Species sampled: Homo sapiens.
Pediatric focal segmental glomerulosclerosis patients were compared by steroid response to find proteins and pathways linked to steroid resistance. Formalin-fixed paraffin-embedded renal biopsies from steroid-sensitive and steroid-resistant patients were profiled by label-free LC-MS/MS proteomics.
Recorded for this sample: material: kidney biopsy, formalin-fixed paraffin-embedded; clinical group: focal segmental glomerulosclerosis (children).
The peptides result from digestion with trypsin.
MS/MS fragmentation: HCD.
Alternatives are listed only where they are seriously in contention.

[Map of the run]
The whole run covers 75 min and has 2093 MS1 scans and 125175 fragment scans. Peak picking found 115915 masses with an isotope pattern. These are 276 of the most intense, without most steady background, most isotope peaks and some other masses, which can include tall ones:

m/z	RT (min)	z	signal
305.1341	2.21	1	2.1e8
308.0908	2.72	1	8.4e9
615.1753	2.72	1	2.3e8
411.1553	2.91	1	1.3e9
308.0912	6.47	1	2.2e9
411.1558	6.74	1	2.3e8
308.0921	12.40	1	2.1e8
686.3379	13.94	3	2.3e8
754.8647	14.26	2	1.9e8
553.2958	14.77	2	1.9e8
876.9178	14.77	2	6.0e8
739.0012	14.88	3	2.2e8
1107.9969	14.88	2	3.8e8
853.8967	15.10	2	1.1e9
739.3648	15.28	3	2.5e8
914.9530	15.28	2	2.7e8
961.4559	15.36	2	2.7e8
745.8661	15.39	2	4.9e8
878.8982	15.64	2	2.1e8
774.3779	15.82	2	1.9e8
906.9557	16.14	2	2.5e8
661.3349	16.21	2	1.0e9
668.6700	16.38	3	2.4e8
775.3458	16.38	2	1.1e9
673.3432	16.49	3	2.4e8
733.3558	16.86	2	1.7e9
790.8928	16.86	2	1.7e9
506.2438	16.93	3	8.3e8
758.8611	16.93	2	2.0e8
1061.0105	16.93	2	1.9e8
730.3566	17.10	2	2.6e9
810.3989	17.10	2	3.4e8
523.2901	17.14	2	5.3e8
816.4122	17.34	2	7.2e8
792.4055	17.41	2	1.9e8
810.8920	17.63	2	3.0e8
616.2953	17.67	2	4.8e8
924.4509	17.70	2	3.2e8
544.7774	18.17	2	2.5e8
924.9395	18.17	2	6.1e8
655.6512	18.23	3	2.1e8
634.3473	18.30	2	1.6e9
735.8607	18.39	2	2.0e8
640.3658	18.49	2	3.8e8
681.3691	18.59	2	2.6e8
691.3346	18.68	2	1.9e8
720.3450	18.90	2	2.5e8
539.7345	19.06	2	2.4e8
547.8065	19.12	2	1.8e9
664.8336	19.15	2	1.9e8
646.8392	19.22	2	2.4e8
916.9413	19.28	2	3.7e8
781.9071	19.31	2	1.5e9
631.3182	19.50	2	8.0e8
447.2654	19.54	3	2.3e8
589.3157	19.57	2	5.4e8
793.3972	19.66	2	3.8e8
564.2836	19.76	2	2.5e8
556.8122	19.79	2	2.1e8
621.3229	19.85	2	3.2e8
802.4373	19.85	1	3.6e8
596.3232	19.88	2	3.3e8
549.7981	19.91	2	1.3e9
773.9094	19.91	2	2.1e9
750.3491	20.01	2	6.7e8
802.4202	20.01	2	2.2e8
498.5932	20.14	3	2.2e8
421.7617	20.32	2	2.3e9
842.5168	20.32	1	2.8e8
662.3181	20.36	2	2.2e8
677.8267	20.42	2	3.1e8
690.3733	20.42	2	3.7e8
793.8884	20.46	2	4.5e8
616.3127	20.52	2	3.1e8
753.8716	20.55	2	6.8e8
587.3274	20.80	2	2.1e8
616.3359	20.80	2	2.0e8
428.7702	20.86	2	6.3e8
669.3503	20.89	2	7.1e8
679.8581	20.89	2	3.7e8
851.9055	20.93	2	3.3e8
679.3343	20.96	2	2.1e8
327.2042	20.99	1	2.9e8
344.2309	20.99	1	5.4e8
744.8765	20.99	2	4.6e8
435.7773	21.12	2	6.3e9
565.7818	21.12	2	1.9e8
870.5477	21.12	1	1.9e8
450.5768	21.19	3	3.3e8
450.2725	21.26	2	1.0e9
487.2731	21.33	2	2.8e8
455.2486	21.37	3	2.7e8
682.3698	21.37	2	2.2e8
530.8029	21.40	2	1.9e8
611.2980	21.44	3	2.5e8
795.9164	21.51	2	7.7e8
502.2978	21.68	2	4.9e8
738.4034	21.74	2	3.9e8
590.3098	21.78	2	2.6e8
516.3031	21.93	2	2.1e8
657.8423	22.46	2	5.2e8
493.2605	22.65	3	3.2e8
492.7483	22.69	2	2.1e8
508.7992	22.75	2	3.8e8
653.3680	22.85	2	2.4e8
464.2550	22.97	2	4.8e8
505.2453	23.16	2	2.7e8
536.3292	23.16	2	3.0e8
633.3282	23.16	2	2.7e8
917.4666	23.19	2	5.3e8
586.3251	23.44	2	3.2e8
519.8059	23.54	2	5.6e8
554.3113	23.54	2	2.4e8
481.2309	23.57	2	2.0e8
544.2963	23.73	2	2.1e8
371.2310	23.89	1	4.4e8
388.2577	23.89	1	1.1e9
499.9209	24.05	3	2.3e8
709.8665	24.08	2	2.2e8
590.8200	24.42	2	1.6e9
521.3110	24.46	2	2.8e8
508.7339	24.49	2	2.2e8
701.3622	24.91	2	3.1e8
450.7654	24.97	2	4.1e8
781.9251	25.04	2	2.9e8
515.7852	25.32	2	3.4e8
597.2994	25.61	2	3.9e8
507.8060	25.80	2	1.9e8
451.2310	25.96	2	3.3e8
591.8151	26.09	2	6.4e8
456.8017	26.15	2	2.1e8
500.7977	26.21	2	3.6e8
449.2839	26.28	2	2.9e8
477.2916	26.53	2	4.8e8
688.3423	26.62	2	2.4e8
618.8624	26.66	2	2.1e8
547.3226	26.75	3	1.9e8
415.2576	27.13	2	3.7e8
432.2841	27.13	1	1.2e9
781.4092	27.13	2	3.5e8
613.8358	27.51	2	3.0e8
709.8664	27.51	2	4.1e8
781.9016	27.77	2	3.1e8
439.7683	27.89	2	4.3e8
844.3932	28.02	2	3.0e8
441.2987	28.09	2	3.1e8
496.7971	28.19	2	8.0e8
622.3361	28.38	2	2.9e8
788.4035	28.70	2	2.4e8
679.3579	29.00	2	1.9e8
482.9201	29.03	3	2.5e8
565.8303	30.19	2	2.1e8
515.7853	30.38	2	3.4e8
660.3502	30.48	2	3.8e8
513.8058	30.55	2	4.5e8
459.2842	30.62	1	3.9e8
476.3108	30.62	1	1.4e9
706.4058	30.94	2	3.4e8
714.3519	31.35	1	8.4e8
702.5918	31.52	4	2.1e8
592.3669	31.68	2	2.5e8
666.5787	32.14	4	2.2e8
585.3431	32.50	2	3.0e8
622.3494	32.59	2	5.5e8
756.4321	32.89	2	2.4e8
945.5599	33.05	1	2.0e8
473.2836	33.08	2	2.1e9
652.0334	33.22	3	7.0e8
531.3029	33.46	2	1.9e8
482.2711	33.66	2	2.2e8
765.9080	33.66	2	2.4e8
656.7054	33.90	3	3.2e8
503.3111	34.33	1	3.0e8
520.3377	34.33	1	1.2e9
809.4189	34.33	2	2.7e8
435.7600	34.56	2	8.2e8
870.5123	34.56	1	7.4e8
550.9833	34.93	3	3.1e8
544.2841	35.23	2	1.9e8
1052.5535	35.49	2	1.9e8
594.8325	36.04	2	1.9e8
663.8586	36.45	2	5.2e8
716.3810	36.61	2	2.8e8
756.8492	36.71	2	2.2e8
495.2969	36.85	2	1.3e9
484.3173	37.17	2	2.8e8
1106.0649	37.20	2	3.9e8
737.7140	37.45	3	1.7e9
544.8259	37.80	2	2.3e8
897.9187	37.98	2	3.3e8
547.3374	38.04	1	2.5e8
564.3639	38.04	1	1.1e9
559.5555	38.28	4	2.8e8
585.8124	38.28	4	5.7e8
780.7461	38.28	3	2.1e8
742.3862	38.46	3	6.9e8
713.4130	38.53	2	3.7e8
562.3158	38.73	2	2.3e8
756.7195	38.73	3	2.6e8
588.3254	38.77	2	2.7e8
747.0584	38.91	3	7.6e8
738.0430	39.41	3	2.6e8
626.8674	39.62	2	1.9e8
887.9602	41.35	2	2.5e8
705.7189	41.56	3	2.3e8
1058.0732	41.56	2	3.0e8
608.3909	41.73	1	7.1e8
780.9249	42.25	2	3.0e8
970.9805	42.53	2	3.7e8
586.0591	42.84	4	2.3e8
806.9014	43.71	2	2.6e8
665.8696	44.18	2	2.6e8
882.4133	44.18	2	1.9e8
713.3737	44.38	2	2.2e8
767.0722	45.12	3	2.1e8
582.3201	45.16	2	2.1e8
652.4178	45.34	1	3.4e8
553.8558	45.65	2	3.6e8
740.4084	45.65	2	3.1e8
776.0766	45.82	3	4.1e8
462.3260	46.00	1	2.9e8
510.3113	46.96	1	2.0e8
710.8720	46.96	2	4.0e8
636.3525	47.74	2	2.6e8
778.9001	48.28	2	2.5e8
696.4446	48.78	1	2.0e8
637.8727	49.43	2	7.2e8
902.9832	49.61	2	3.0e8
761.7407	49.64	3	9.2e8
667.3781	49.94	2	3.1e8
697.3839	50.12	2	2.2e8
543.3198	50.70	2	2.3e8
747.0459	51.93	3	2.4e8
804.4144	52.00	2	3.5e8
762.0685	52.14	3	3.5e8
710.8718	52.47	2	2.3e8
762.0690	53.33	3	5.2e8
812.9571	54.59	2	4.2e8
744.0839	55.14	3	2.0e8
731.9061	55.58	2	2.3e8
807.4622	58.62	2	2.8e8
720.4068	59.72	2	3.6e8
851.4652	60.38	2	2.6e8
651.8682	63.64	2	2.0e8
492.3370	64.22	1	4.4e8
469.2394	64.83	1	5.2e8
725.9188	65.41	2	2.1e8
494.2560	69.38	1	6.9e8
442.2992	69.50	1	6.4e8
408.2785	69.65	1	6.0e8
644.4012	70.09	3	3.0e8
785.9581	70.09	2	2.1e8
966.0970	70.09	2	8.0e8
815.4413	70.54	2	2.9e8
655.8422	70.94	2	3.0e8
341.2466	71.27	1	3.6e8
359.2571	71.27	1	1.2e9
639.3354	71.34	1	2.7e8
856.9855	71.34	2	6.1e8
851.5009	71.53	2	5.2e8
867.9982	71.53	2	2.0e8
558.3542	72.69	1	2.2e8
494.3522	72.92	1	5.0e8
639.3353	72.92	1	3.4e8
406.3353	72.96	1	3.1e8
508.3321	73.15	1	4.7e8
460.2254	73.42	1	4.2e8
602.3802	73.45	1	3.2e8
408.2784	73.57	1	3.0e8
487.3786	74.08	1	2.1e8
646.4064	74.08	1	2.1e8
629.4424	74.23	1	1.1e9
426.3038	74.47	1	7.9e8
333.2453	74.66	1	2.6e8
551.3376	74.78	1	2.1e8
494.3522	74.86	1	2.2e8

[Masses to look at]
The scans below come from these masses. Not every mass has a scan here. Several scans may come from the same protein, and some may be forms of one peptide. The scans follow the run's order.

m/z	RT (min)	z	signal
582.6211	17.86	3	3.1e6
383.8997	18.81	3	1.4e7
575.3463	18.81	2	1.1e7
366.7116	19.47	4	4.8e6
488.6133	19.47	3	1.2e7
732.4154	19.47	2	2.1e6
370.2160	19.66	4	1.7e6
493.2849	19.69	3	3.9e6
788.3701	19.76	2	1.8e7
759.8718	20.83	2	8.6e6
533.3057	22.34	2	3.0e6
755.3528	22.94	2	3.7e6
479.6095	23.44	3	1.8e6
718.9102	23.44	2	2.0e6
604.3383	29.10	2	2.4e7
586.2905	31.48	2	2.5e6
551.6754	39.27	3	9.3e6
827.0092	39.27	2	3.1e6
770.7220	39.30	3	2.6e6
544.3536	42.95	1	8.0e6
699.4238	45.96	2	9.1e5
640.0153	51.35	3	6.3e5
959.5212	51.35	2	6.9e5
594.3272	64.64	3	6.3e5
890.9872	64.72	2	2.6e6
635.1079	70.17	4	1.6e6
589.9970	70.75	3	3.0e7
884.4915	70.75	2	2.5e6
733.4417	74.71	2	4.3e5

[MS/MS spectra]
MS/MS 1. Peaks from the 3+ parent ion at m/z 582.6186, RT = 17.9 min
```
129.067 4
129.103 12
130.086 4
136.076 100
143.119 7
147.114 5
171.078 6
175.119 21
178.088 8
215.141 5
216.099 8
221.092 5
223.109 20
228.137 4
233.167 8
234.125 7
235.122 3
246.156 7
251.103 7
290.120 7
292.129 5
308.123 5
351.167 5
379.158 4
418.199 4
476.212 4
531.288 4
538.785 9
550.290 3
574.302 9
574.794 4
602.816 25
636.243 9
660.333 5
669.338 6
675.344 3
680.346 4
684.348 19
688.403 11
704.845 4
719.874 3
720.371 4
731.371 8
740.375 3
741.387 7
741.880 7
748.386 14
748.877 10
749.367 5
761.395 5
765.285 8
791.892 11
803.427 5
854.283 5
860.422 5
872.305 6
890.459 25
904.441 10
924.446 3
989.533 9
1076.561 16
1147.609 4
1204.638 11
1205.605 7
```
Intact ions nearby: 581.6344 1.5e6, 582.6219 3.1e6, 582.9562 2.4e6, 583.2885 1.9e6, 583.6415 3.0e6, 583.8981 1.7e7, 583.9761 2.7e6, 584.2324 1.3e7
ID: YSGAYGASVSDEELK[Methyl]R
P(correct): 50%
Not ruled out: YSGAYGASVSDE[Methyl]ELKR - 20%; YSGAYGASVSDEE[Methyl]LKR - 20%
Same sequence; the site is what is uncertain.
Peak labels under the best match: 129.067 [internal-GA]; 136.076 [Imm-Y]; 175.119 [y1]; 216.099 [internal-SGA]; 221.092 [internal-YG]; 223.109 [a2]; 251.103 [b2]; 292.129 [internal-GAY]; 308.123 [b3]; 351.167 [a4]; 379.158 [b4]; 538.785 [y9^2+]; 574.302 [y10^2+]; 602.816 [y11^2+]; 675.344 [y12-H2O^2+]; 684.348 [y12^2+]; 688.403 [y5]; 719.874 [y13^2+]; 720.371 [y13^2+ 13C]; 748.386 [y14^2+]; 791.892 [y15^2+]; 803.427 [y6]; 890.459 [y7]; 989.533 [y8]; 1076.561 [y9]; 1147.609 [y10]; 1204.638 [y11]

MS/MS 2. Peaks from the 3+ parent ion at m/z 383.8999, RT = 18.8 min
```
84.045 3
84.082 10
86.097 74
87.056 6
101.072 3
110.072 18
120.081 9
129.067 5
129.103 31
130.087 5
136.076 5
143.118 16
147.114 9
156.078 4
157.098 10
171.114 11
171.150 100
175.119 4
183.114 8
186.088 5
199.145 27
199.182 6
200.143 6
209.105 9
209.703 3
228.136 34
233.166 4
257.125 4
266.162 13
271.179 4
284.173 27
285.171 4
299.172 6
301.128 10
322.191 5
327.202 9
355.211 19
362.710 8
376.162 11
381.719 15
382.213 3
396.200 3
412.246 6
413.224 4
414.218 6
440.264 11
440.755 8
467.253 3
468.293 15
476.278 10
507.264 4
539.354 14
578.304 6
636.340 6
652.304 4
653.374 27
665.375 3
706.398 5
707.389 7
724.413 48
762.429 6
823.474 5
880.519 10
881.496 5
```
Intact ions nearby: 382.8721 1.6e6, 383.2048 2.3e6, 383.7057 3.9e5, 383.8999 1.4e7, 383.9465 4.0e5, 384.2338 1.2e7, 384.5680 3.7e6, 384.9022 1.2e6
ID: VVAGVANALAHK
P(correct): 99%
Peak labels: 84.082 [Imm-K-NH3]; 86.097 [Imm-L/I]; 87.056 [Imm-N]; 101.072 [internal-AG-CO]; 110.072 [Imm-H]; 129.067 [internal-AG]; 129.103 [y1-H2O]; 130.087 [y1-NH3]; 143.118 [internal-VA-CO]; 147.114 [y1]; 157.098 [internal-GV]; 171.114 [internal-VA]; 171.150 [a2]; 186.088 [internal-AN]; 199.145 [b2]; 209.105 [internal-AH]; 228.136 [internal-VAG]; 257.125 [internal-ANA]; 266.162 [y2-H2O]; 284.173 [y2]; 299.172 [internal-NAL]; 322.191 [internal-LAH]; 327.202 [b4]; 355.211 [y3]; 362.710 [y7^2+]; 412.246 [y8^2+]; 440.755 [y9^2+]; 468.293 [y4]; 476.278 [y10^2+]; 636.340 [y6-NH3]; 653.374 [y6]; 707.389 [y7-NH3]; 724.413 [y7]; 823.474 [y8]

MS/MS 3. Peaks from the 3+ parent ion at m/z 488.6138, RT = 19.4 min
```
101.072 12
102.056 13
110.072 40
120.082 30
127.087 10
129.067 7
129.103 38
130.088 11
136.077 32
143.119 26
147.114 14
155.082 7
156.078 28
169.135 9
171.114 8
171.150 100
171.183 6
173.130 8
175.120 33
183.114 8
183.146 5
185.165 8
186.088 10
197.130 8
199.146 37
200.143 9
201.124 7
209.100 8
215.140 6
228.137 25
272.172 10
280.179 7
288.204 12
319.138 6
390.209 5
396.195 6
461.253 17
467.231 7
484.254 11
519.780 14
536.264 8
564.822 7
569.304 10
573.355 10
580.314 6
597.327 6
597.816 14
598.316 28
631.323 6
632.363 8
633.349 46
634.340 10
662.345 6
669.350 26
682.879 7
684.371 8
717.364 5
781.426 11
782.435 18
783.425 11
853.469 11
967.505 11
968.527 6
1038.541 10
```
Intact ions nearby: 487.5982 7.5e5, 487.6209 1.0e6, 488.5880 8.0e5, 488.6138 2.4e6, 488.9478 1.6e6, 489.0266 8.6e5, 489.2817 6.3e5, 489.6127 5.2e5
Relative to scan 2, the neutral mass is about 314.14 Da heavier. The peaks in common include that scan's b2. Moved by the same mass: that scan's y1 to 461.253 (y3 here), y2 to 598.316 (y4 here), y3 to 669.350 (y5 here), y4 to 782.435 (y6 here), y6 to 967.505 (y8 here).
ID: VVAGVANALAHK[Methyl]YH
P(correct): 90%
Peak labels: 101.072 [internal-AG-CO]; 110.072 [Imm-H]; 129.067 [internal-AG]; 136.077 [Imm-Y]; 143.119 [internal-VA-CO]; 156.078 [y1]; 171.114 [internal-VA]; 171.150 [a2]; 186.088 [internal-AN]; 199.146 [b2]; 228.137 [internal-VAG]; 280.179 [internal-HK[Methyl]]; 319.138 [y2]; 461.253 [y3]; 484.254 [y8^2+]; 519.780 [y9^2+]; 564.822 [b12-NH3^2+]; 569.304 [y10^2+]; 597.816 [y11^2+]; 598.316 [y4]; 633.349 [y12^2+]; 669.350 [y5]; 682.879 [y13^2+]; 782.435 [y6]; 853.469 [y7]; 967.505 [y8]; 1038.541 [y9]

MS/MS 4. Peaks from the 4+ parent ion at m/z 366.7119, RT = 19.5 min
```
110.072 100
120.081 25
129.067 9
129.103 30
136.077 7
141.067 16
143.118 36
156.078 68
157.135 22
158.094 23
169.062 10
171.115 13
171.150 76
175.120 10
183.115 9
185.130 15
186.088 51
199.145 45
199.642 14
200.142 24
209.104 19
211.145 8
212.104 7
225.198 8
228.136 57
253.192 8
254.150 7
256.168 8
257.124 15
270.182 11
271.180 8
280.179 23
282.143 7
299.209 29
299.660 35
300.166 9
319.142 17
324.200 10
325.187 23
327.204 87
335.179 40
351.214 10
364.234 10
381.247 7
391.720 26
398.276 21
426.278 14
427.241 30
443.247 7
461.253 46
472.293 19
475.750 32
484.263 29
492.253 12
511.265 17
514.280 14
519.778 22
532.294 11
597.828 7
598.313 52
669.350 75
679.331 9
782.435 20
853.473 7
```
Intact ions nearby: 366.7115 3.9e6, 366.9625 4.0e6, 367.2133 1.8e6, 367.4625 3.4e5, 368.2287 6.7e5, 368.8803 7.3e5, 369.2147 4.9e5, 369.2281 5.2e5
Same neutral mass as scan 3, in a different charge state and at about the same time. The peaks in common include scan 3's y3, y4, y5, y6, y7, y8^2+, y9^2+ and y11^2+.
ID: VVAGVANALAHK[Methyl]YH
P(correct): 90%
Peak labels: 110.072 [Imm-H]; 129.067 [internal-AG]; 136.077 [Imm-Y]; 143.118 [internal-VA-CO]; 156.078 [y1]; 157.135 [internal-AL-CO]; 158.094 [internal-AN-CO]; 171.115 [internal-VA]; 171.150 [a2]; 185.130 [internal-AL]; 186.088 [internal-AN]; 199.145 [b2]; 209.104 [internal-AH]; 228.136 [internal-VAG]; 256.168 [internal-ALA]; 257.124 [internal-ANA]; 270.182 [b3]; 280.179 [internal-HK[Methyl]]; 299.209 [a4]; 299.660 [y4^2+]; 319.142 [y2]; 327.204 [b4]; 335.179 [y5^2+]; 351.214 [internal-AHK[Methyl]]; 391.720 [y6^2+]; 398.276 [a5]; 426.278 [b5]; 427.241 [y7^2+]; 461.253 [y3]; 475.750 [y8-NH3^2+]; 484.263 [y8^2+]; 511.265 [y9-NH3^2+]; 514.280 [internal-AHK[Methyl]Y]; 519.778 [y9^2+]; 597.828 [y11^2+]; 598.313 [y4]; 669.350 [y5]; 782.435 [y6]; 853.473 [y7]

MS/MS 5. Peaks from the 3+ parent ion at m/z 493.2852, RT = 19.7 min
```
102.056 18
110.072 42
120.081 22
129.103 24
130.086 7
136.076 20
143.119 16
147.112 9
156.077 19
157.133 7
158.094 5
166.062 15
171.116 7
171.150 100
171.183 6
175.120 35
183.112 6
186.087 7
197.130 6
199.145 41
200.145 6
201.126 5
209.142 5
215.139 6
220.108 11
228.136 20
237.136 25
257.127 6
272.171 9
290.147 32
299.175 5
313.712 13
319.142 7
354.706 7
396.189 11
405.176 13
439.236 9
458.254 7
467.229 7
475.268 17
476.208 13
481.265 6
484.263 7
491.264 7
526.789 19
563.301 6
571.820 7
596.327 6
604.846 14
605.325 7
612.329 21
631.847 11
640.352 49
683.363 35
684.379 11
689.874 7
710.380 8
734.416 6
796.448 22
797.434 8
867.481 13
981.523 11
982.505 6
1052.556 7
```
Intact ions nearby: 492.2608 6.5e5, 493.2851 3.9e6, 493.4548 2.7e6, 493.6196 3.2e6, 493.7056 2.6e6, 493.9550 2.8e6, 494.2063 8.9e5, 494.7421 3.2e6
Against scan 3, this peptide measures about 14.01 Da heavier. Shared peaks include that scan's b2, y1 and y2. Moved by the same mass: that scan's y3 to 475.268, y4 to 612.329, y5 to 683.363, y6 to 796.448, y7 to 867.481.
ID: VVAGVANALAHK[Dimethyl]YH
P(correct): 90%
Peak labels: 110.072 [Imm-H]; 136.076 [Imm-Y]; 156.077 [y1]; 158.094 [internal-AN-CO]; 171.150 [a2]; 186.087 [internal-AN]; 199.145 [b2]; 228.136 [internal-VAG]; 257.127 [internal-ANA]; 319.142 [y2]; 475.268 [y3]; 491.264 [y8^2+]; 526.789 [y9^2+]; 596.327 [y11-NH3^2+]; 612.329 [y4]; 631.847 [y12-NH3^2+]; 640.352 [y12^2+]; 683.363 [y5]; 689.874 [y13^2+]; 796.448 [y6]; 867.481 [y7]; 981.523 [y8]; 1052.556 [y9]

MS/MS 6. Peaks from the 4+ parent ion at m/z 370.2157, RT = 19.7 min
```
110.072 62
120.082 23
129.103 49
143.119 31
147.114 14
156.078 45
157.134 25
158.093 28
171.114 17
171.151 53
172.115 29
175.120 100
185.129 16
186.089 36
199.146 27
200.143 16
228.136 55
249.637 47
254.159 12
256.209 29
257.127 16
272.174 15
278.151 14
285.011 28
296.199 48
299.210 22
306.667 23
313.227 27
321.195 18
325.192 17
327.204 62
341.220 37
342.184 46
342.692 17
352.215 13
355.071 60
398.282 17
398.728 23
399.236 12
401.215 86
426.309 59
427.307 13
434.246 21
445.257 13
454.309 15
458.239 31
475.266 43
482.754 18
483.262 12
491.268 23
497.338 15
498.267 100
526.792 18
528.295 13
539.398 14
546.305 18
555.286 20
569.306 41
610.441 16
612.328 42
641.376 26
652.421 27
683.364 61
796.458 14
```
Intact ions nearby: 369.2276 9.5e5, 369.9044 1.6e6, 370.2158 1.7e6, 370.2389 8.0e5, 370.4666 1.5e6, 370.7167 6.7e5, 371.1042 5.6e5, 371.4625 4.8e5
Same neutral mass as scan 5, at another charge and at about the same time. Shared peaks include that scan's b2, y1, y3, y4, y5, y6, y8^2+ and y9^2+.
ID: VVAGVANALAHK[Dimethyl]YH
P(correct): 85%
Peak labels: 110.072 [Imm-H]; 156.078 [y1]; 171.151 [a2]; 199.146 [b2]; 228.136 [internal-VAG]; 257.127 [internal-ANA]; 299.210 [a4]; 306.667 [y4^2+]; 327.204 [b4]; 342.184 [y5^2+]; 398.728 [y6^2+]; 434.246 [y7^2+]; 458.239 [y3-NH3]; 475.266 [y3]; 482.754 [y8-NH3^2+]; 491.268 [y8^2+]; 526.792 [y9^2+]; 528.295 [internal-AHK[Dimethyl]Y]; 612.328 [y4]; 683.364 [y5]; 796.458 [y6]

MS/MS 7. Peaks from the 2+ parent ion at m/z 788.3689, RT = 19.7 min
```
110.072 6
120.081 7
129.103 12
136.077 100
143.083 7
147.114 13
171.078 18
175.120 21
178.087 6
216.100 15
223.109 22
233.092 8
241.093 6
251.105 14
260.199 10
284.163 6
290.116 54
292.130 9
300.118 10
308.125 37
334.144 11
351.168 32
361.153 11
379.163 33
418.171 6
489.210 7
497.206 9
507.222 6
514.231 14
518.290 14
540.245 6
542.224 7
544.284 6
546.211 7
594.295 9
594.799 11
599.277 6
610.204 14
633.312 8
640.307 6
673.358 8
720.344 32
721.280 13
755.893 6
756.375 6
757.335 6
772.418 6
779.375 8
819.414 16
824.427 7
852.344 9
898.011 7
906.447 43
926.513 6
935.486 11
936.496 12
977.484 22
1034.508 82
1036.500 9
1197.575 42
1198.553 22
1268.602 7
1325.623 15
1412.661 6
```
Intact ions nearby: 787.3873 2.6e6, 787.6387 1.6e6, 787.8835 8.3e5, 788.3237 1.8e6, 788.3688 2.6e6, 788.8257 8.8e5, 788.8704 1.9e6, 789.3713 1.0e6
ID: YSGAYGASVSDEELK
P(correct): 99%
Peak labels: 129.103 [y1-H2O]; 136.077 [Imm-Y]; 147.114 [y1]; 216.100 [internal-SGA]; 223.109 [a2]; 233.092 [b2-H2O]; 251.105 [b2]; 260.199 [y2]; 290.116 [b3-H2O]; 292.130 [internal-GAY]; 308.125 [b3]; 351.168 [a4]; 361.153 [b4-H2O]; 379.163 [b4]; 514.231 [a5]; 518.290 [y4]; 542.224 [b5]; 633.312 [y5]; 720.344 [y6]; 819.414 [y7]; 906.447 [y8]; 977.484 [y9]; 1034.508 [y10]; 1197.575 [y11]; 1268.602 [y12]; 1325.623 [y13]; 1412.661 [y14]

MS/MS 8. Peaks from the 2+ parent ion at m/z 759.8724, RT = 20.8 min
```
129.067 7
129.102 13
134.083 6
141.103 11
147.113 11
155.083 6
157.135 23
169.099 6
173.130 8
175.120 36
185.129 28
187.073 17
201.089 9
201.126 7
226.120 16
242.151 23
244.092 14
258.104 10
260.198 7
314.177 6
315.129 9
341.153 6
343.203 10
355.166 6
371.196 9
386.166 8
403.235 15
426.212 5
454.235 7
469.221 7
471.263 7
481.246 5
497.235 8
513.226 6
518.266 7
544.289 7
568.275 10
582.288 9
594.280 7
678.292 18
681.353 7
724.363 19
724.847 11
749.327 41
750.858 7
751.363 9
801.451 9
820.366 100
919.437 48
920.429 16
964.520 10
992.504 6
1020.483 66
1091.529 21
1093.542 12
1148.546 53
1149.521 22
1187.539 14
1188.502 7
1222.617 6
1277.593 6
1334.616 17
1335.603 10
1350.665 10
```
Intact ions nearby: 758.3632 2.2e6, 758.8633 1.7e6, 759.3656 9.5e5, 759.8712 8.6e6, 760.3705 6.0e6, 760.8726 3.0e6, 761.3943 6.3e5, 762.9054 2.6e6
ID: LAGEGATVAAC[Carbamidomethyl]DLDR
P(correct): 99%
Peak labels: 129.067 [internal-AG]; 157.135 [a2]; 173.130 [internal-TV-CO]; 175.120 [y1]; 185.129 [b2]; 187.073 [internal-GE]; 201.126 [internal-TV]; 242.151 [b3]; 343.203 [a4]; 371.196 [b4]; 403.235 [y3]; 481.246 [b6-H2O]; 518.266 [y4]; 582.288 [b7-H2O]; 678.292 [y5]; 681.353 [b8-H2O]; 749.327 [y6]; 750.858 [parent-H2O^2+]; 751.363 [parent-NH3^2+]; 820.366 [y7]; 919.437 [y8]; 1020.483 [y9]; 1091.529 [y10]; 1148.546 [y11]; 1277.593 [y12]; 1334.616 [y13]

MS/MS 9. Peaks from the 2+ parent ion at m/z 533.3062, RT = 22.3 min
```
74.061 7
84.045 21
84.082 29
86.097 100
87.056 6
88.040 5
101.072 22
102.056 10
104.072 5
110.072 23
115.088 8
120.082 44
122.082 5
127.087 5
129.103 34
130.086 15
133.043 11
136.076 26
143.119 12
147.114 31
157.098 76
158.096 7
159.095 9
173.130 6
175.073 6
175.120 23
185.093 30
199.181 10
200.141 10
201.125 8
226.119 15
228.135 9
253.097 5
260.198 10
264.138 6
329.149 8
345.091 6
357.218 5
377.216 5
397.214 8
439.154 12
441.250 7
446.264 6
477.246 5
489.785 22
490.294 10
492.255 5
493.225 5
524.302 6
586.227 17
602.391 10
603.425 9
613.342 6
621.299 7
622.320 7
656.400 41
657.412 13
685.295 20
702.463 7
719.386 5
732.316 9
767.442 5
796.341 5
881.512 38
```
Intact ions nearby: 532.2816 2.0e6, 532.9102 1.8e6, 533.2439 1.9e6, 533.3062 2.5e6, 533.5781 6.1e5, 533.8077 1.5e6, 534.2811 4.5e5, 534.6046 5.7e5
ID: SPPQPLGELK
P(correct): 99%
Peak labels: 84.045 [Imm-E-H2O]; 84.082 [Imm-K-NH3]; 86.097 [Imm-L/I]; 101.072 [Imm-Q]; 102.056 [Imm-E]; 129.103 [y1-H2O]; 130.086 [y1-NH3]; 147.114 [y1]; 157.098 [a2]; 185.093 [b2]; 226.119 [internal-PQ]; 260.198 [y2]; 264.138 [b3-H2O]; 446.264 [y4]; 489.785 [y9^2+]; 524.302 [parent-H2O^2+]; 622.320 [internal-PQPLGE]; 656.400 [y6]; 881.512 [y8]

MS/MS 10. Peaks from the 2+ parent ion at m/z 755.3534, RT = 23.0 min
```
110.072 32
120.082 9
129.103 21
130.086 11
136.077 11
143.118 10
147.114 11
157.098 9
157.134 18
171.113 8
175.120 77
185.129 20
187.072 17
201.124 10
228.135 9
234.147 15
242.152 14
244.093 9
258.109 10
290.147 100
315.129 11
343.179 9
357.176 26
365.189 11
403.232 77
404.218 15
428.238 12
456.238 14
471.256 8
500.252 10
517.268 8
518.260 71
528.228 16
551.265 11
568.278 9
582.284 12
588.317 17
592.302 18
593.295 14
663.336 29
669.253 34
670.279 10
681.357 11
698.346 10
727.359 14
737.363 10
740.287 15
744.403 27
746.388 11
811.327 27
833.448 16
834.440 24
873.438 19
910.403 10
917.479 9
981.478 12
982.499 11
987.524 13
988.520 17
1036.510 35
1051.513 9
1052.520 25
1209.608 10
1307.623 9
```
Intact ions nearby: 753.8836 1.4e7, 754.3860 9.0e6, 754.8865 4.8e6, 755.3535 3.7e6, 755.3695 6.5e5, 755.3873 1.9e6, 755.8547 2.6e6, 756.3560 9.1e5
Compared with scan 8, the neutral mass is about 9.04 Da lighter. The peaks in common include that scan's b2, b3, y1, y3 and y4. Moved by the same mass: scan 8's y5 to 669.253, y6 to 740.287, y7 to 811.327, y8 to 910.403.
ID: LAGEGATVAAC[Trioxidation]DLDR
P(correct): 90%
Peak labels: 143.118 [internal-VA-CO]; 157.134 [a2]; 171.113 [internal-VA]; 175.120 [y1]; 185.129 [b2]; 187.072 [internal-GE]; 201.124 [internal-TV]; 242.152 [b3]; 244.093 [internal-GEG]; 258.109 [internal-AGE]; 290.147 [y2]; 315.129 [internal-AGEG]; 403.232 [y3]; 500.252 [y4-H2O]; 518.260 [y4]; 582.284 [b7-H2O]; 669.253 [y5]; 681.357 [b8-H2O]; 740.287 [y6]; 811.327 [y7]; 910.403 [y8]

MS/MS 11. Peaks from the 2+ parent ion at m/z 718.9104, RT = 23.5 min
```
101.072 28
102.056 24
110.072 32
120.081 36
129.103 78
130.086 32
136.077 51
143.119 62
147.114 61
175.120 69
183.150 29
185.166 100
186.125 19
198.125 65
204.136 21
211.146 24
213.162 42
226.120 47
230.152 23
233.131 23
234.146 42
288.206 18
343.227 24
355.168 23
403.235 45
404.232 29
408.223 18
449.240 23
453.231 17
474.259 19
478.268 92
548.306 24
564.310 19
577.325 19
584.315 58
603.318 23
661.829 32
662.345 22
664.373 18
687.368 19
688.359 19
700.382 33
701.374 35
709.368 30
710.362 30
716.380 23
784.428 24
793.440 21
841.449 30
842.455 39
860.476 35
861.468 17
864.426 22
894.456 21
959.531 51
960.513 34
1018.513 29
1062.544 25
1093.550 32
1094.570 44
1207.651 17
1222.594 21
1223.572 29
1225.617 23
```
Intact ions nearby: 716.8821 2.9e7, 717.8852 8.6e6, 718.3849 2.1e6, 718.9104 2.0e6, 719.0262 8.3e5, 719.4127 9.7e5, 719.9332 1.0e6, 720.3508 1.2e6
ID: SK[Methyl]ITVTSEVPFSK
P(correct): 85%
Peak labels: 102.056 [Imm-E]; 120.081 [Imm-F]; 129.103 [y1-H2O]; 130.086 [y1-NH3]; 147.114 [y1]; 230.152 [b2]; 234.146 [y2]; 343.227 [b3]; 478.268 [y4]; 577.325 [y5]; 688.359 [y6-H2O]; 842.455 [b8-H2O]; 860.476 [b8]; 894.456 [y8]; 959.531 [b9]; 1094.570 [y10]; 1207.651 [y11]

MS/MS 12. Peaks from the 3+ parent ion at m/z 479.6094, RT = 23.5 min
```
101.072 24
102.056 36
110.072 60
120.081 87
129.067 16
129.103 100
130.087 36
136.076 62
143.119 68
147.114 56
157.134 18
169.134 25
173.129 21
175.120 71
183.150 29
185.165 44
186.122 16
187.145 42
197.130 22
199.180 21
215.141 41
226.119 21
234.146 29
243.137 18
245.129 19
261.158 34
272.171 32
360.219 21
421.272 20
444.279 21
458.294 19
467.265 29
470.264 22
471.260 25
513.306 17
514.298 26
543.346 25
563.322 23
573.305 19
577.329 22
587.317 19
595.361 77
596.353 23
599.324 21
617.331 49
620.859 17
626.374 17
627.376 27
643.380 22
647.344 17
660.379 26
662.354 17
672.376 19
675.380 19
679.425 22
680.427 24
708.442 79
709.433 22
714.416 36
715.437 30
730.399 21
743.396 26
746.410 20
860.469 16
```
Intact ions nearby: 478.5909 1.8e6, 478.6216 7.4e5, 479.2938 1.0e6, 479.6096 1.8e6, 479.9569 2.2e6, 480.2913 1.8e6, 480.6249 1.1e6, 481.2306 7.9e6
The same neutral mass as scan 11, at another charge and at about the same time. The peaks in common include scan 11's b8, y1, y2 and y5.
ID: SK[Methyl]ITVTSEVPFSK
P(correct): 85%
Peak labels: 102.056 [Imm-E]; 120.081 [Imm-F]; 129.103 [y1-H2O]; 130.087 [y1-NH3]; 147.114 [y1]; 234.146 [y2]; 444.279 [b4]; 471.260 [b9-H2O^2+]; 543.346 [b5]; 577.329 [y5]; 626.374 [b6-H2O]; 627.376 [b6-NH3]; 675.380 [y12^2+]; 714.416 [b7-NH3]; 860.469 [b8]

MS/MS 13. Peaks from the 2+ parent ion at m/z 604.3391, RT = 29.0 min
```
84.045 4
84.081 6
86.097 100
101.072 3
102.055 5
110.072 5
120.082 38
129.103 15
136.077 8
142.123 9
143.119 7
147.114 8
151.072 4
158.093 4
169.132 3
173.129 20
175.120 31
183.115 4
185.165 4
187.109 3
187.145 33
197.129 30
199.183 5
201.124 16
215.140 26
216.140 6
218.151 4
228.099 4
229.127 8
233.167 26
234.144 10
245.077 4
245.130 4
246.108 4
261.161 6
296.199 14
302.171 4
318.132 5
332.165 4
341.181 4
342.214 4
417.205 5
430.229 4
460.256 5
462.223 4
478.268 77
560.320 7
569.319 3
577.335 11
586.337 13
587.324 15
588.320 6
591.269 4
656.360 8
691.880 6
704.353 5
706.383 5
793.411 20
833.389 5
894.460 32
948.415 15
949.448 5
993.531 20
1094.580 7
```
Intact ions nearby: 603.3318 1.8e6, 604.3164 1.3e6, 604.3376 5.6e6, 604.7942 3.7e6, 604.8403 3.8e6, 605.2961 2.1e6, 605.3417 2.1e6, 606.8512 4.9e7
Against scan 11, this peptide measures about 229.14 Da lighter. The peaks in common include that scan's y1, y2, y4, y5, y8 and y10.
ID: ITVTSEVPFSK
P(correct): 99%
Peak labels: 84.045 [Imm-E-H2O]; 84.081 [Imm-K-NH3]; 86.097 [Imm-L/I]; 102.055 [Imm-E]; 120.082 [Imm-F]; 129.103 [y1-H2O]; 147.114 [y1]; 173.129 [internal-TV-CO]; 183.115 [internal-TV-H2O]; 187.145 [a2]; 197.129 [b2-H2O]; 201.124 [internal-TV]; 215.140 [b2]; 234.144 [y2]; 245.130 [internal-PF]; 296.199 [b3-H2O]; 302.171 [internal-TVT]; 318.132 [internal-TSE]; 332.165 [internal-PFS]; 460.256 [y4-H2O]; 478.268 [y4]; 577.335 [y5]; 706.383 [y6]; 793.411 [y7]; 894.460 [y8]; 993.531 [y9]; 1094.580 [y10]
Probable second peptide in the scan: FLDELEDEAK, charge 2, m/z 604.79; its peaks: 218.151 [y2]; 261.161 [b2]; 462.223 [y4]; 591.269 [y5]; 704.353 [y6]; 833.389 [y7]; 948.415 [y8]

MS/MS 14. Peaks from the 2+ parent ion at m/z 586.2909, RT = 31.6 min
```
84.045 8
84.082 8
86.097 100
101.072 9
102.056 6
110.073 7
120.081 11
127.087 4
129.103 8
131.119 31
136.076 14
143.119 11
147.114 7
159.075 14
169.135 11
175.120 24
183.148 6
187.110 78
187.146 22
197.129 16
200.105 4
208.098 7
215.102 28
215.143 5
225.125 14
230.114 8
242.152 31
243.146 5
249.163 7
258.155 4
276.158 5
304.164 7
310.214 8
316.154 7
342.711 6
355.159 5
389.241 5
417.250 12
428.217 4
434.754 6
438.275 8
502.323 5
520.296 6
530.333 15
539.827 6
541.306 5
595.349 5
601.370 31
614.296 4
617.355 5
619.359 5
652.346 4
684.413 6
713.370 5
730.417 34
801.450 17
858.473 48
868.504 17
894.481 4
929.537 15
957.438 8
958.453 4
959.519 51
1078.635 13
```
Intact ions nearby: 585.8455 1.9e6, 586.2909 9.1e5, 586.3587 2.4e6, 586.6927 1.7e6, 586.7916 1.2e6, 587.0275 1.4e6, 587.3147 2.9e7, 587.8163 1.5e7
ID: TLEDVFYER
P(correct): 99%
Peak labels: 84.045 [Imm-E-H2O]; 86.097 [Imm-L/I]; 102.056 [Imm-E]; 120.081 [Imm-F]; 136.076 [Imm-Y]; 175.120 [y1]; 187.146 [a2]; 197.129 [b2-H2O]; 215.143 [b2]; 304.164 [y2]; 614.296 [y4]; 713.370 [y5]; 957.438 [y7]

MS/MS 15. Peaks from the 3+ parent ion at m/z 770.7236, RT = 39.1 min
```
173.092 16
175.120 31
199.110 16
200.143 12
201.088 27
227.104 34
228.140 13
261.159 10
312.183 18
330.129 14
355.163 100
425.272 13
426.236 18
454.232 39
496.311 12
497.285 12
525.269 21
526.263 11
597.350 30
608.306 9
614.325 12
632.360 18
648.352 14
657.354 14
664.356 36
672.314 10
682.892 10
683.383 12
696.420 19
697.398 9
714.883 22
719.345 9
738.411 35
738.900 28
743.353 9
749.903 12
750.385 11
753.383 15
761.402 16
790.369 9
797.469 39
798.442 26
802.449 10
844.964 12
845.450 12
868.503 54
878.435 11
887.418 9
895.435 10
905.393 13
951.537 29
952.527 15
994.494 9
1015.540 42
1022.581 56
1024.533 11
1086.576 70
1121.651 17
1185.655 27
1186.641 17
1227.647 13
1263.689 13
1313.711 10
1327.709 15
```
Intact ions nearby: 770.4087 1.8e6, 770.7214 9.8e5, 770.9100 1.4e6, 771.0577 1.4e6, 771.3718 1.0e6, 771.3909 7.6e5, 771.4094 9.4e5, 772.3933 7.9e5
ID: AEEYEFLTPVEEAPK[Methyl]GM[Oxidation]LAR
P(correct): 30%
Peak labels: 173.092 [a2]; 175.120 [y1]; 201.088 [b2]; 330.129 [b3]; 632.360 [y12-CH4SO^2+]; 664.356 [y12^2+]; 714.883 [y13^2+]; 844.964 [y15^2+]; 1327.709 [y12]

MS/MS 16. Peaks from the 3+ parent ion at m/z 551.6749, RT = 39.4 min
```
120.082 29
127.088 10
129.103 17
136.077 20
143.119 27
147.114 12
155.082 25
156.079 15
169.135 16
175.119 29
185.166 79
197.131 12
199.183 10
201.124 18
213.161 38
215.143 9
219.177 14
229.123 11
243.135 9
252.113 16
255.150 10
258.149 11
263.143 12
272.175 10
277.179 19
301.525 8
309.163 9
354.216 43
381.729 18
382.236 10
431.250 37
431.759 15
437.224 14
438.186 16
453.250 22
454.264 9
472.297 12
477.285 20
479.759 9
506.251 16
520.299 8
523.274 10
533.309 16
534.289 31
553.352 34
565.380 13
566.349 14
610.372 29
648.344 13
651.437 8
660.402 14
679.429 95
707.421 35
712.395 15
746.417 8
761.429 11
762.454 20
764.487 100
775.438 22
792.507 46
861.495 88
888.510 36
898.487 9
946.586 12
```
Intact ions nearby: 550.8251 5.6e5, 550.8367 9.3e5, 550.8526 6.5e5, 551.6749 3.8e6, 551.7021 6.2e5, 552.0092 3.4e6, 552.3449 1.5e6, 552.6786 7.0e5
ID: VRPVLNLPGPGPALPR
P(correct): 99%
Peak labels: 175.119 [y1]; 272.175 [y2]; 277.179 [y5^2+]; 354.216 [y7^2+]; 431.250 [y9^2+]; 533.309 [internal-PGPALP]; 553.352 [y5]; 565.380 [b5]; 610.372 [y6]; 679.429 [b6]; 707.421 [y7]; 792.507 [b7]; 861.495 [y9]; 946.586 [b9]

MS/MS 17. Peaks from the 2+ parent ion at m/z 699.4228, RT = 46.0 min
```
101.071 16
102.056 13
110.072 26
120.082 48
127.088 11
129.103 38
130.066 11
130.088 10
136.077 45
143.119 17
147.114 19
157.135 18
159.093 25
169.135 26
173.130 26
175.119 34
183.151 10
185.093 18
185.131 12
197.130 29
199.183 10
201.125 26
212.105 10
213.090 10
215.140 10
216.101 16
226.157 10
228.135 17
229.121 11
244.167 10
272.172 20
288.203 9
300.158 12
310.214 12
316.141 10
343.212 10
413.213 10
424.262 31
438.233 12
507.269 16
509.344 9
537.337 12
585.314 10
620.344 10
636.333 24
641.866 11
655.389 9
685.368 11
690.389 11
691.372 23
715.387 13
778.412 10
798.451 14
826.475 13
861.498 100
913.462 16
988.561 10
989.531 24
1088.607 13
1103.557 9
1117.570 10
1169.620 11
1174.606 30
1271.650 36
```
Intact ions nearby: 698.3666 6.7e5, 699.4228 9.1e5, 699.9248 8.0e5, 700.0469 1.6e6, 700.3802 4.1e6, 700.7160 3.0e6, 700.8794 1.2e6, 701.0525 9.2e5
Against scan 16, the neutral mass is about 255.17 Da lighter. The peaks in common include scan 16's y1, y2 and y9. Moved by the same mass: scan 16's b5 to 310.214 (b3 here), b6 to 424.262 (b4 here), b7 to 537.337 (b5 here).
ID: PVLNLPGPGPALPR
P(correct): 75%
Peak labels: 169.135 [a2]; 175.119 [y1]; 197.130 [b2]; 212.105 [internal-GPG]; 272.172 [y2]; 310.214 [b3]; 424.262 [b4]; 509.344 [a5]; 537.337 [b5]; 690.389 [y7-NH3]; 861.498 [y9]; 1088.607 [y11]

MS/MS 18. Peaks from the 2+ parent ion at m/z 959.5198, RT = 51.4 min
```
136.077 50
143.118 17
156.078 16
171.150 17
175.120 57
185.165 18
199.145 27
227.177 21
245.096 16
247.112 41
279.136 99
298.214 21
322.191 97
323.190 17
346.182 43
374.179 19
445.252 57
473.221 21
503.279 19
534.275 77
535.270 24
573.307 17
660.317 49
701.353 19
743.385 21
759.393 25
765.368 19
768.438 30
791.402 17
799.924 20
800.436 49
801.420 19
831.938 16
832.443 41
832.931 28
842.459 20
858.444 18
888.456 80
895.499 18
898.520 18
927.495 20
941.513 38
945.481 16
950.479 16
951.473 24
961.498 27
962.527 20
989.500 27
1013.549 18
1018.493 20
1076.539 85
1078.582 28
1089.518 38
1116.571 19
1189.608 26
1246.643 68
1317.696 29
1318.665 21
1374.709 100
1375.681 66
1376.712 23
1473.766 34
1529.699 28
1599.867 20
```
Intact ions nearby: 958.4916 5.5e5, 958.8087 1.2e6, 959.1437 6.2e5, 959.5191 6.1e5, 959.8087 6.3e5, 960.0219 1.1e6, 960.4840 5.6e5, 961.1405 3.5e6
ID: VVVM[Oxidation]VGAGISTPSGIPDFR
P(correct): 99%
Peak labels: 171.150 [a2]; 175.120 [y1]; 199.145 [b2]; 298.214 [b3]; 322.191 [y2]; 346.182 [internal-VVM[Oxidation]]; 445.252 [b4]; 534.275 [y4]; 791.402 [y7]; 888.456 [y8]; 989.500 [y9]; 1076.539 [y10]; 1189.608 [y11]; 1246.643 [y12]; 1317.696 [y13]; 1374.709 [y14]; 1473.766 [y15]

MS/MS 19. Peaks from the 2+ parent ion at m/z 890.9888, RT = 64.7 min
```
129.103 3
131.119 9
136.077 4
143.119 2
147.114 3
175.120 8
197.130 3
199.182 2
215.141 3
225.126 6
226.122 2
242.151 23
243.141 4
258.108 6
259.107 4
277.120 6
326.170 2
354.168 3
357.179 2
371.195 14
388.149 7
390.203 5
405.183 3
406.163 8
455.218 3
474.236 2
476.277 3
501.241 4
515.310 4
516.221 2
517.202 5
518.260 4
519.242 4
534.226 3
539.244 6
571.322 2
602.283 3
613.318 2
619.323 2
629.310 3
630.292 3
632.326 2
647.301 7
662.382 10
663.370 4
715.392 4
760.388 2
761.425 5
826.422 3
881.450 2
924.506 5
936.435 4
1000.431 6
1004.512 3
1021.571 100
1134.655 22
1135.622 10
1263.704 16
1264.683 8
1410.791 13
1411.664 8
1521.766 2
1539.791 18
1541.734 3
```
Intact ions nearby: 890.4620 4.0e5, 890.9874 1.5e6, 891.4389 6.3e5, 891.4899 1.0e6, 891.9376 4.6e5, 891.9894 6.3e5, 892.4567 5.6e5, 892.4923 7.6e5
ID: LQEFELPYVSVTSLR
P(correct): 99%
Peak labels: 136.077 [Imm-Y]; 175.120 [y1]; 225.126 [b2-NH3]; 242.151 [b2]; 258.108 [internal-QE]; 259.107 [internal-EF-H2O]; 277.120 [internal-EF]; 354.168 [b3-NH3]; 371.195 [b3]; 388.149 [internal-EFE-H2O]; 390.203 [internal-FEL]; 406.163 [internal-EFE]; 476.277 [y4]; 501.241 [b4-NH3]; 518.260 [b4]; 647.301 [b5]; 662.382 [y6]; 760.388 [b6]; 924.506 [y8]; 1021.571 [y9]; 1134.655 [y10]; 1263.704 [y11]; 1410.791 [y12]; 1521.766 [y13-H2O]; 1539.791 [y13]

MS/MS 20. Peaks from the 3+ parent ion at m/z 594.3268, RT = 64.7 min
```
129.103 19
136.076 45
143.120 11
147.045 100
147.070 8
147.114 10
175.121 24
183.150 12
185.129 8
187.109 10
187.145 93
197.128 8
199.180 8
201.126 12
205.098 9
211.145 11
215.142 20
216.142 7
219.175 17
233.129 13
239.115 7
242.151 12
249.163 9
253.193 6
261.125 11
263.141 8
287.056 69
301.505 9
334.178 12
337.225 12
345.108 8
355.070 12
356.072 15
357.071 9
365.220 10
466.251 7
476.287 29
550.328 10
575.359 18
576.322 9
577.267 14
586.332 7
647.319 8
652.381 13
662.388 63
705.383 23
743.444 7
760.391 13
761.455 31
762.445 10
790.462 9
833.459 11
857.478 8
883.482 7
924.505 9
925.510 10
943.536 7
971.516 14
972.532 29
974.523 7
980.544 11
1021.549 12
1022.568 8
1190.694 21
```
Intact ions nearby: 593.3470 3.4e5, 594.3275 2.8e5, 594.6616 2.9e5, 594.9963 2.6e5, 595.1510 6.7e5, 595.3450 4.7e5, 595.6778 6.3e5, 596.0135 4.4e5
The same neutral mass as scan 19, at another charge and at about the same time. Shared peaks include that scan's b2, b6, y1, y4, y6, y8 and y9.
ID: LQEFELPYVSVTSLR
P(correct): 99%
Peak labels: 136.076 [Imm-Y]; 175.121 [y1]; 242.151 [b2]; 476.287 [y4]; 575.359 [y5]; 647.319 [b5]; 662.388 [y6]; 743.444 [y7-H2O]; 760.391 [b6]; 761.455 [y7]; 924.505 [y8]; 1021.549 [y9]

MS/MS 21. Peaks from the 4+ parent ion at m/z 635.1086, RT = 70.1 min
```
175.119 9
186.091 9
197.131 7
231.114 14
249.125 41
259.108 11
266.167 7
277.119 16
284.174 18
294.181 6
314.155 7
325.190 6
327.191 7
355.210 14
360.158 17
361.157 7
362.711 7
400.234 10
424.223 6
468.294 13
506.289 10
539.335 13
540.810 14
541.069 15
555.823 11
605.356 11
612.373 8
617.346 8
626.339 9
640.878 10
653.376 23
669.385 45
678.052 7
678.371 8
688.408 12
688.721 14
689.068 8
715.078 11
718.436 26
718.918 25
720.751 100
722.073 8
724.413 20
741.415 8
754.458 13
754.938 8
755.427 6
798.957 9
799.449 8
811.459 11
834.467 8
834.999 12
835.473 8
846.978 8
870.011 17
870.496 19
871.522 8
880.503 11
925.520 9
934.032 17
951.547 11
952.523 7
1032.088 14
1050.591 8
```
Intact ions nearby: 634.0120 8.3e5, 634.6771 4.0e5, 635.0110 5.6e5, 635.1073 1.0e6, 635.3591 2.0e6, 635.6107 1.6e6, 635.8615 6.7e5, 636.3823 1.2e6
Compared with scan 2, the neutral mass is about 1387.73 Da heavier. The peaks in common include that scan's y2, y3, y4, y6, y7 and y7^2+.
ID: EFTPPVQAAYQK[Dimethyl]VVAGVANALAHK
P(correct): 80%
Peak labels: 197.131 [internal-PV]; 249.125 [a2]; 259.108 [b2-H2O]; 277.119 [b2]; 284.174 [y2]; 294.181 [internal-PPV]; 325.190 [internal-PVQ]; 327.191 [y6^2+]; 355.210 [y3]; 360.158 [b3-H2O]; 362.711 [y7^2+]; 468.294 [y4]; 539.335 [y5]; 653.376 [y6]; 688.408 [y20^3+]; 720.751 [y21^3+]; 724.413 [y7]; 798.957 [y15^2+]; 834.467 [y16^2+]; 870.011 [y17^2+]; 880.503 [y9]; 925.520 [y18-NH3^2+]; 934.032 [y18^2+]; 951.547 [y10]; 1032.088 [y20^2+]; 1050.591 [y11]

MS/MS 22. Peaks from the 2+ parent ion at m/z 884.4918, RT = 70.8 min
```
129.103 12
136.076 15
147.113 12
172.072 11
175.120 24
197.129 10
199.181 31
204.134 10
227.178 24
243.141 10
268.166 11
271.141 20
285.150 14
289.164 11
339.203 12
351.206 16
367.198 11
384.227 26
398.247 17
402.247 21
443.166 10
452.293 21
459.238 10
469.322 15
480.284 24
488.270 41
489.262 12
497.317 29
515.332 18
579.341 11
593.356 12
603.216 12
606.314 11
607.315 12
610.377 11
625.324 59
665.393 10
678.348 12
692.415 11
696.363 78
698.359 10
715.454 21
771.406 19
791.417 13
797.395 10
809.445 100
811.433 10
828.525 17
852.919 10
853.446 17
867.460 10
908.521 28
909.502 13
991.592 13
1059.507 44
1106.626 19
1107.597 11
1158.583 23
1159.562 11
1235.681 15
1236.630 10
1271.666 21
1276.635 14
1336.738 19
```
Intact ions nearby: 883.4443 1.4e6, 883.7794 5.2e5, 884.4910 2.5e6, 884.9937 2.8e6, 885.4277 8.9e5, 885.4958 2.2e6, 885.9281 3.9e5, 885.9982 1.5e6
ID: LLGNVLVC[Trioxidation]VLAHHFGK
P(correct): 90%
Peak labels: 129.103 [y1-H2O]; 147.113 [y1]; 172.072 [internal-GN]; 199.181 [a2]; 204.134 [y2]; 227.178 [b2]; 271.141 [internal-GNV]; 351.206 [y3]; 384.227 [internal-LGNV]; 398.247 [b4]; 480.284 [b5-NH3]; 488.270 [y4]; 497.317 [b5]; 593.356 [b6-NH3]; 625.324 [y5]; 696.363 [y6]; 771.406 [y14^2+]; 809.445 [y7]; 811.433 [b15^2+]; 908.521 [y8]; 1059.507 [y9]; 1158.583 [y10]; 1271.666 [y11]

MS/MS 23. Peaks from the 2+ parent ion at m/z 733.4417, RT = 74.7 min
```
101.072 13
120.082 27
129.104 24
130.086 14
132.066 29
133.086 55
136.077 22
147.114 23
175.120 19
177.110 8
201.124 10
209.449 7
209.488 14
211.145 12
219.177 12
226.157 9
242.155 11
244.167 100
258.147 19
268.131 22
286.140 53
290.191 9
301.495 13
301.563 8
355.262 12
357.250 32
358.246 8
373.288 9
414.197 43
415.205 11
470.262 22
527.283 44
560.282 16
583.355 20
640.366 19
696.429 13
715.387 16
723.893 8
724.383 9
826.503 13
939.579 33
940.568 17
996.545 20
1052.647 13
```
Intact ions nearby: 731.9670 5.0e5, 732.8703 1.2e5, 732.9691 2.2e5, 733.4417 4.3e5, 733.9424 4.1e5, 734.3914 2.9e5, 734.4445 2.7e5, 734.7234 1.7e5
ID: [Formyl]-GSLQILDQLLLPK
P(correct): 90%
Peak labels: 101.072 [Imm-Q]; 129.104 [y1-H2O]; 130.086 [y1-NH3]; 147.114 [y1]; 201.124 [internal-SL]; 211.145 [internal-LP]; 226.157 [y2-H2O]; 244.167 [y2]; 258.147 [a3]; 268.131 [b3-H2O]; 286.140 [b3]; 357.250 [y3]; 414.197 [b4]; 470.262 [internal-QILD]; 527.283 [b5]; 640.366 [b6]; 826.503 [y7]; 939.579 [y8]; 996.545 [b9]

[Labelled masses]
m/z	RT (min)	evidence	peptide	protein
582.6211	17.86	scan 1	YSGAYGASVSDEELK[Methyl]R (site uncertain)	CHCHD3
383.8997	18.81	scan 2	VVAGVANALAHK	HBB (or a close relative)
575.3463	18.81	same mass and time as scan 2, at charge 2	VVAGVANALAHK	HBB (or a close relative)
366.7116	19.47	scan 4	VVAGVANALAHK[Methyl]YH	HBB (or a close relative)
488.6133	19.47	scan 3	VVAGVANALAHK[Methyl]YH	HBB (or a close relative)
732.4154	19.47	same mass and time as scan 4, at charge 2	VVAGVANALAHK[Methyl]YH	HBB (or a close relative)
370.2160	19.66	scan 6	VVAGVANALAHK[Dimethyl]YH	HBB (or a close relative)
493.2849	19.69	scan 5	VVAGVANALAHK[Dimethyl]YH	HBB (or a close relative)
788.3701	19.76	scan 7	YSGAYGASVSDEELK	CHCHD3
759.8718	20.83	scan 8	LAGEGATVAAC[Carbamidomethyl]DLDR	HSD17B8
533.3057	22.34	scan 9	SPPQPLGELK	MISP3
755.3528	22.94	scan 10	LAGEGATVAAC[Trioxidation]DLDR	HSD17B8
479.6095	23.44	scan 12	SK[Methyl]ITVTSEVPFSK	RPL22
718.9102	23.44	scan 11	SK[Methyl]ITVTSEVPFSK	RPL22
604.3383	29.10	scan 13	ITVTSEVPFSK	RPL22
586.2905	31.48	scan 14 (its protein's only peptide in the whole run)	TLEDVFYER	ATP6V0D2 (rests on one peptide)
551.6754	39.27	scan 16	VRPVLNLPGPGPALPR	MISP3
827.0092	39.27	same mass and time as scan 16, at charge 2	VRPVLNLPGPGPALPR	MISP3
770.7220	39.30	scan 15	AEEYEFLTPVEEAPK[Methyl]GM[Oxidation]LAR (only a guess)	ARHGDIA, if the peptide is right
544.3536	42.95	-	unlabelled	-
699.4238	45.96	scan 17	PVLNLPGPGPALPR (uncertain)	MISP3, if the peptide is right
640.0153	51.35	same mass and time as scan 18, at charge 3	VVVM[Oxidation]VGAGISTPSGIPDFR	SIRT3
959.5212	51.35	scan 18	VVVM[Oxidation]VGAGISTPSGIPDFR	SIRT3
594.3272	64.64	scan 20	LQEFELPYVSVTSLR	SNX17
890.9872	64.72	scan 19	LQEFELPYVSVTSLR	SNX17
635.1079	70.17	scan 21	EFTPPVQAAYQK[Dimethyl]VVAGVANALAHK (uncertain)	HBB (or a close relative), if the peptide is right
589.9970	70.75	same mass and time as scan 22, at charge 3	LLGNVLVC[Trioxidation]VLAHHFGK	HBB (or a close relative)
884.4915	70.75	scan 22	LLGNVLVC[Trioxidation]VLAHHFGK	HBB (or a close relative)
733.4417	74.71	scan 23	[Formyl]-GSLQILDQLLLPK	MRI1

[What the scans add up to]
- Scans 1 and 7: 2 peptides of MICOS complex subunit MIC19 (CHCHD3, Q9NX63). These scans cover residues 49-64 of its 227 residues.
- Scans 2, 3, 4, 5, 6 and 22: 3 peptides of Hemoglobin subunit beta (HBB, P68871). These scans cover residues 106-121 and 134-147 of its 147 residues. 2 of the peptides could also come from a close relative. Scan 21 may belong here too.
- Scans 9 and 16: 2 peptides of Uncharacterized protein MISP3 (MISP3, Q96FF7). These scans cover residues 39-54 and 91-100 of its 219 residues. Scan 17 may belong here too.
- Scans 11, 12 and 13: 2 peptides of Large ribosomal subunit protein eL22 (RPL22, P35268). These scans cover residues 68-80 of its 128 residues.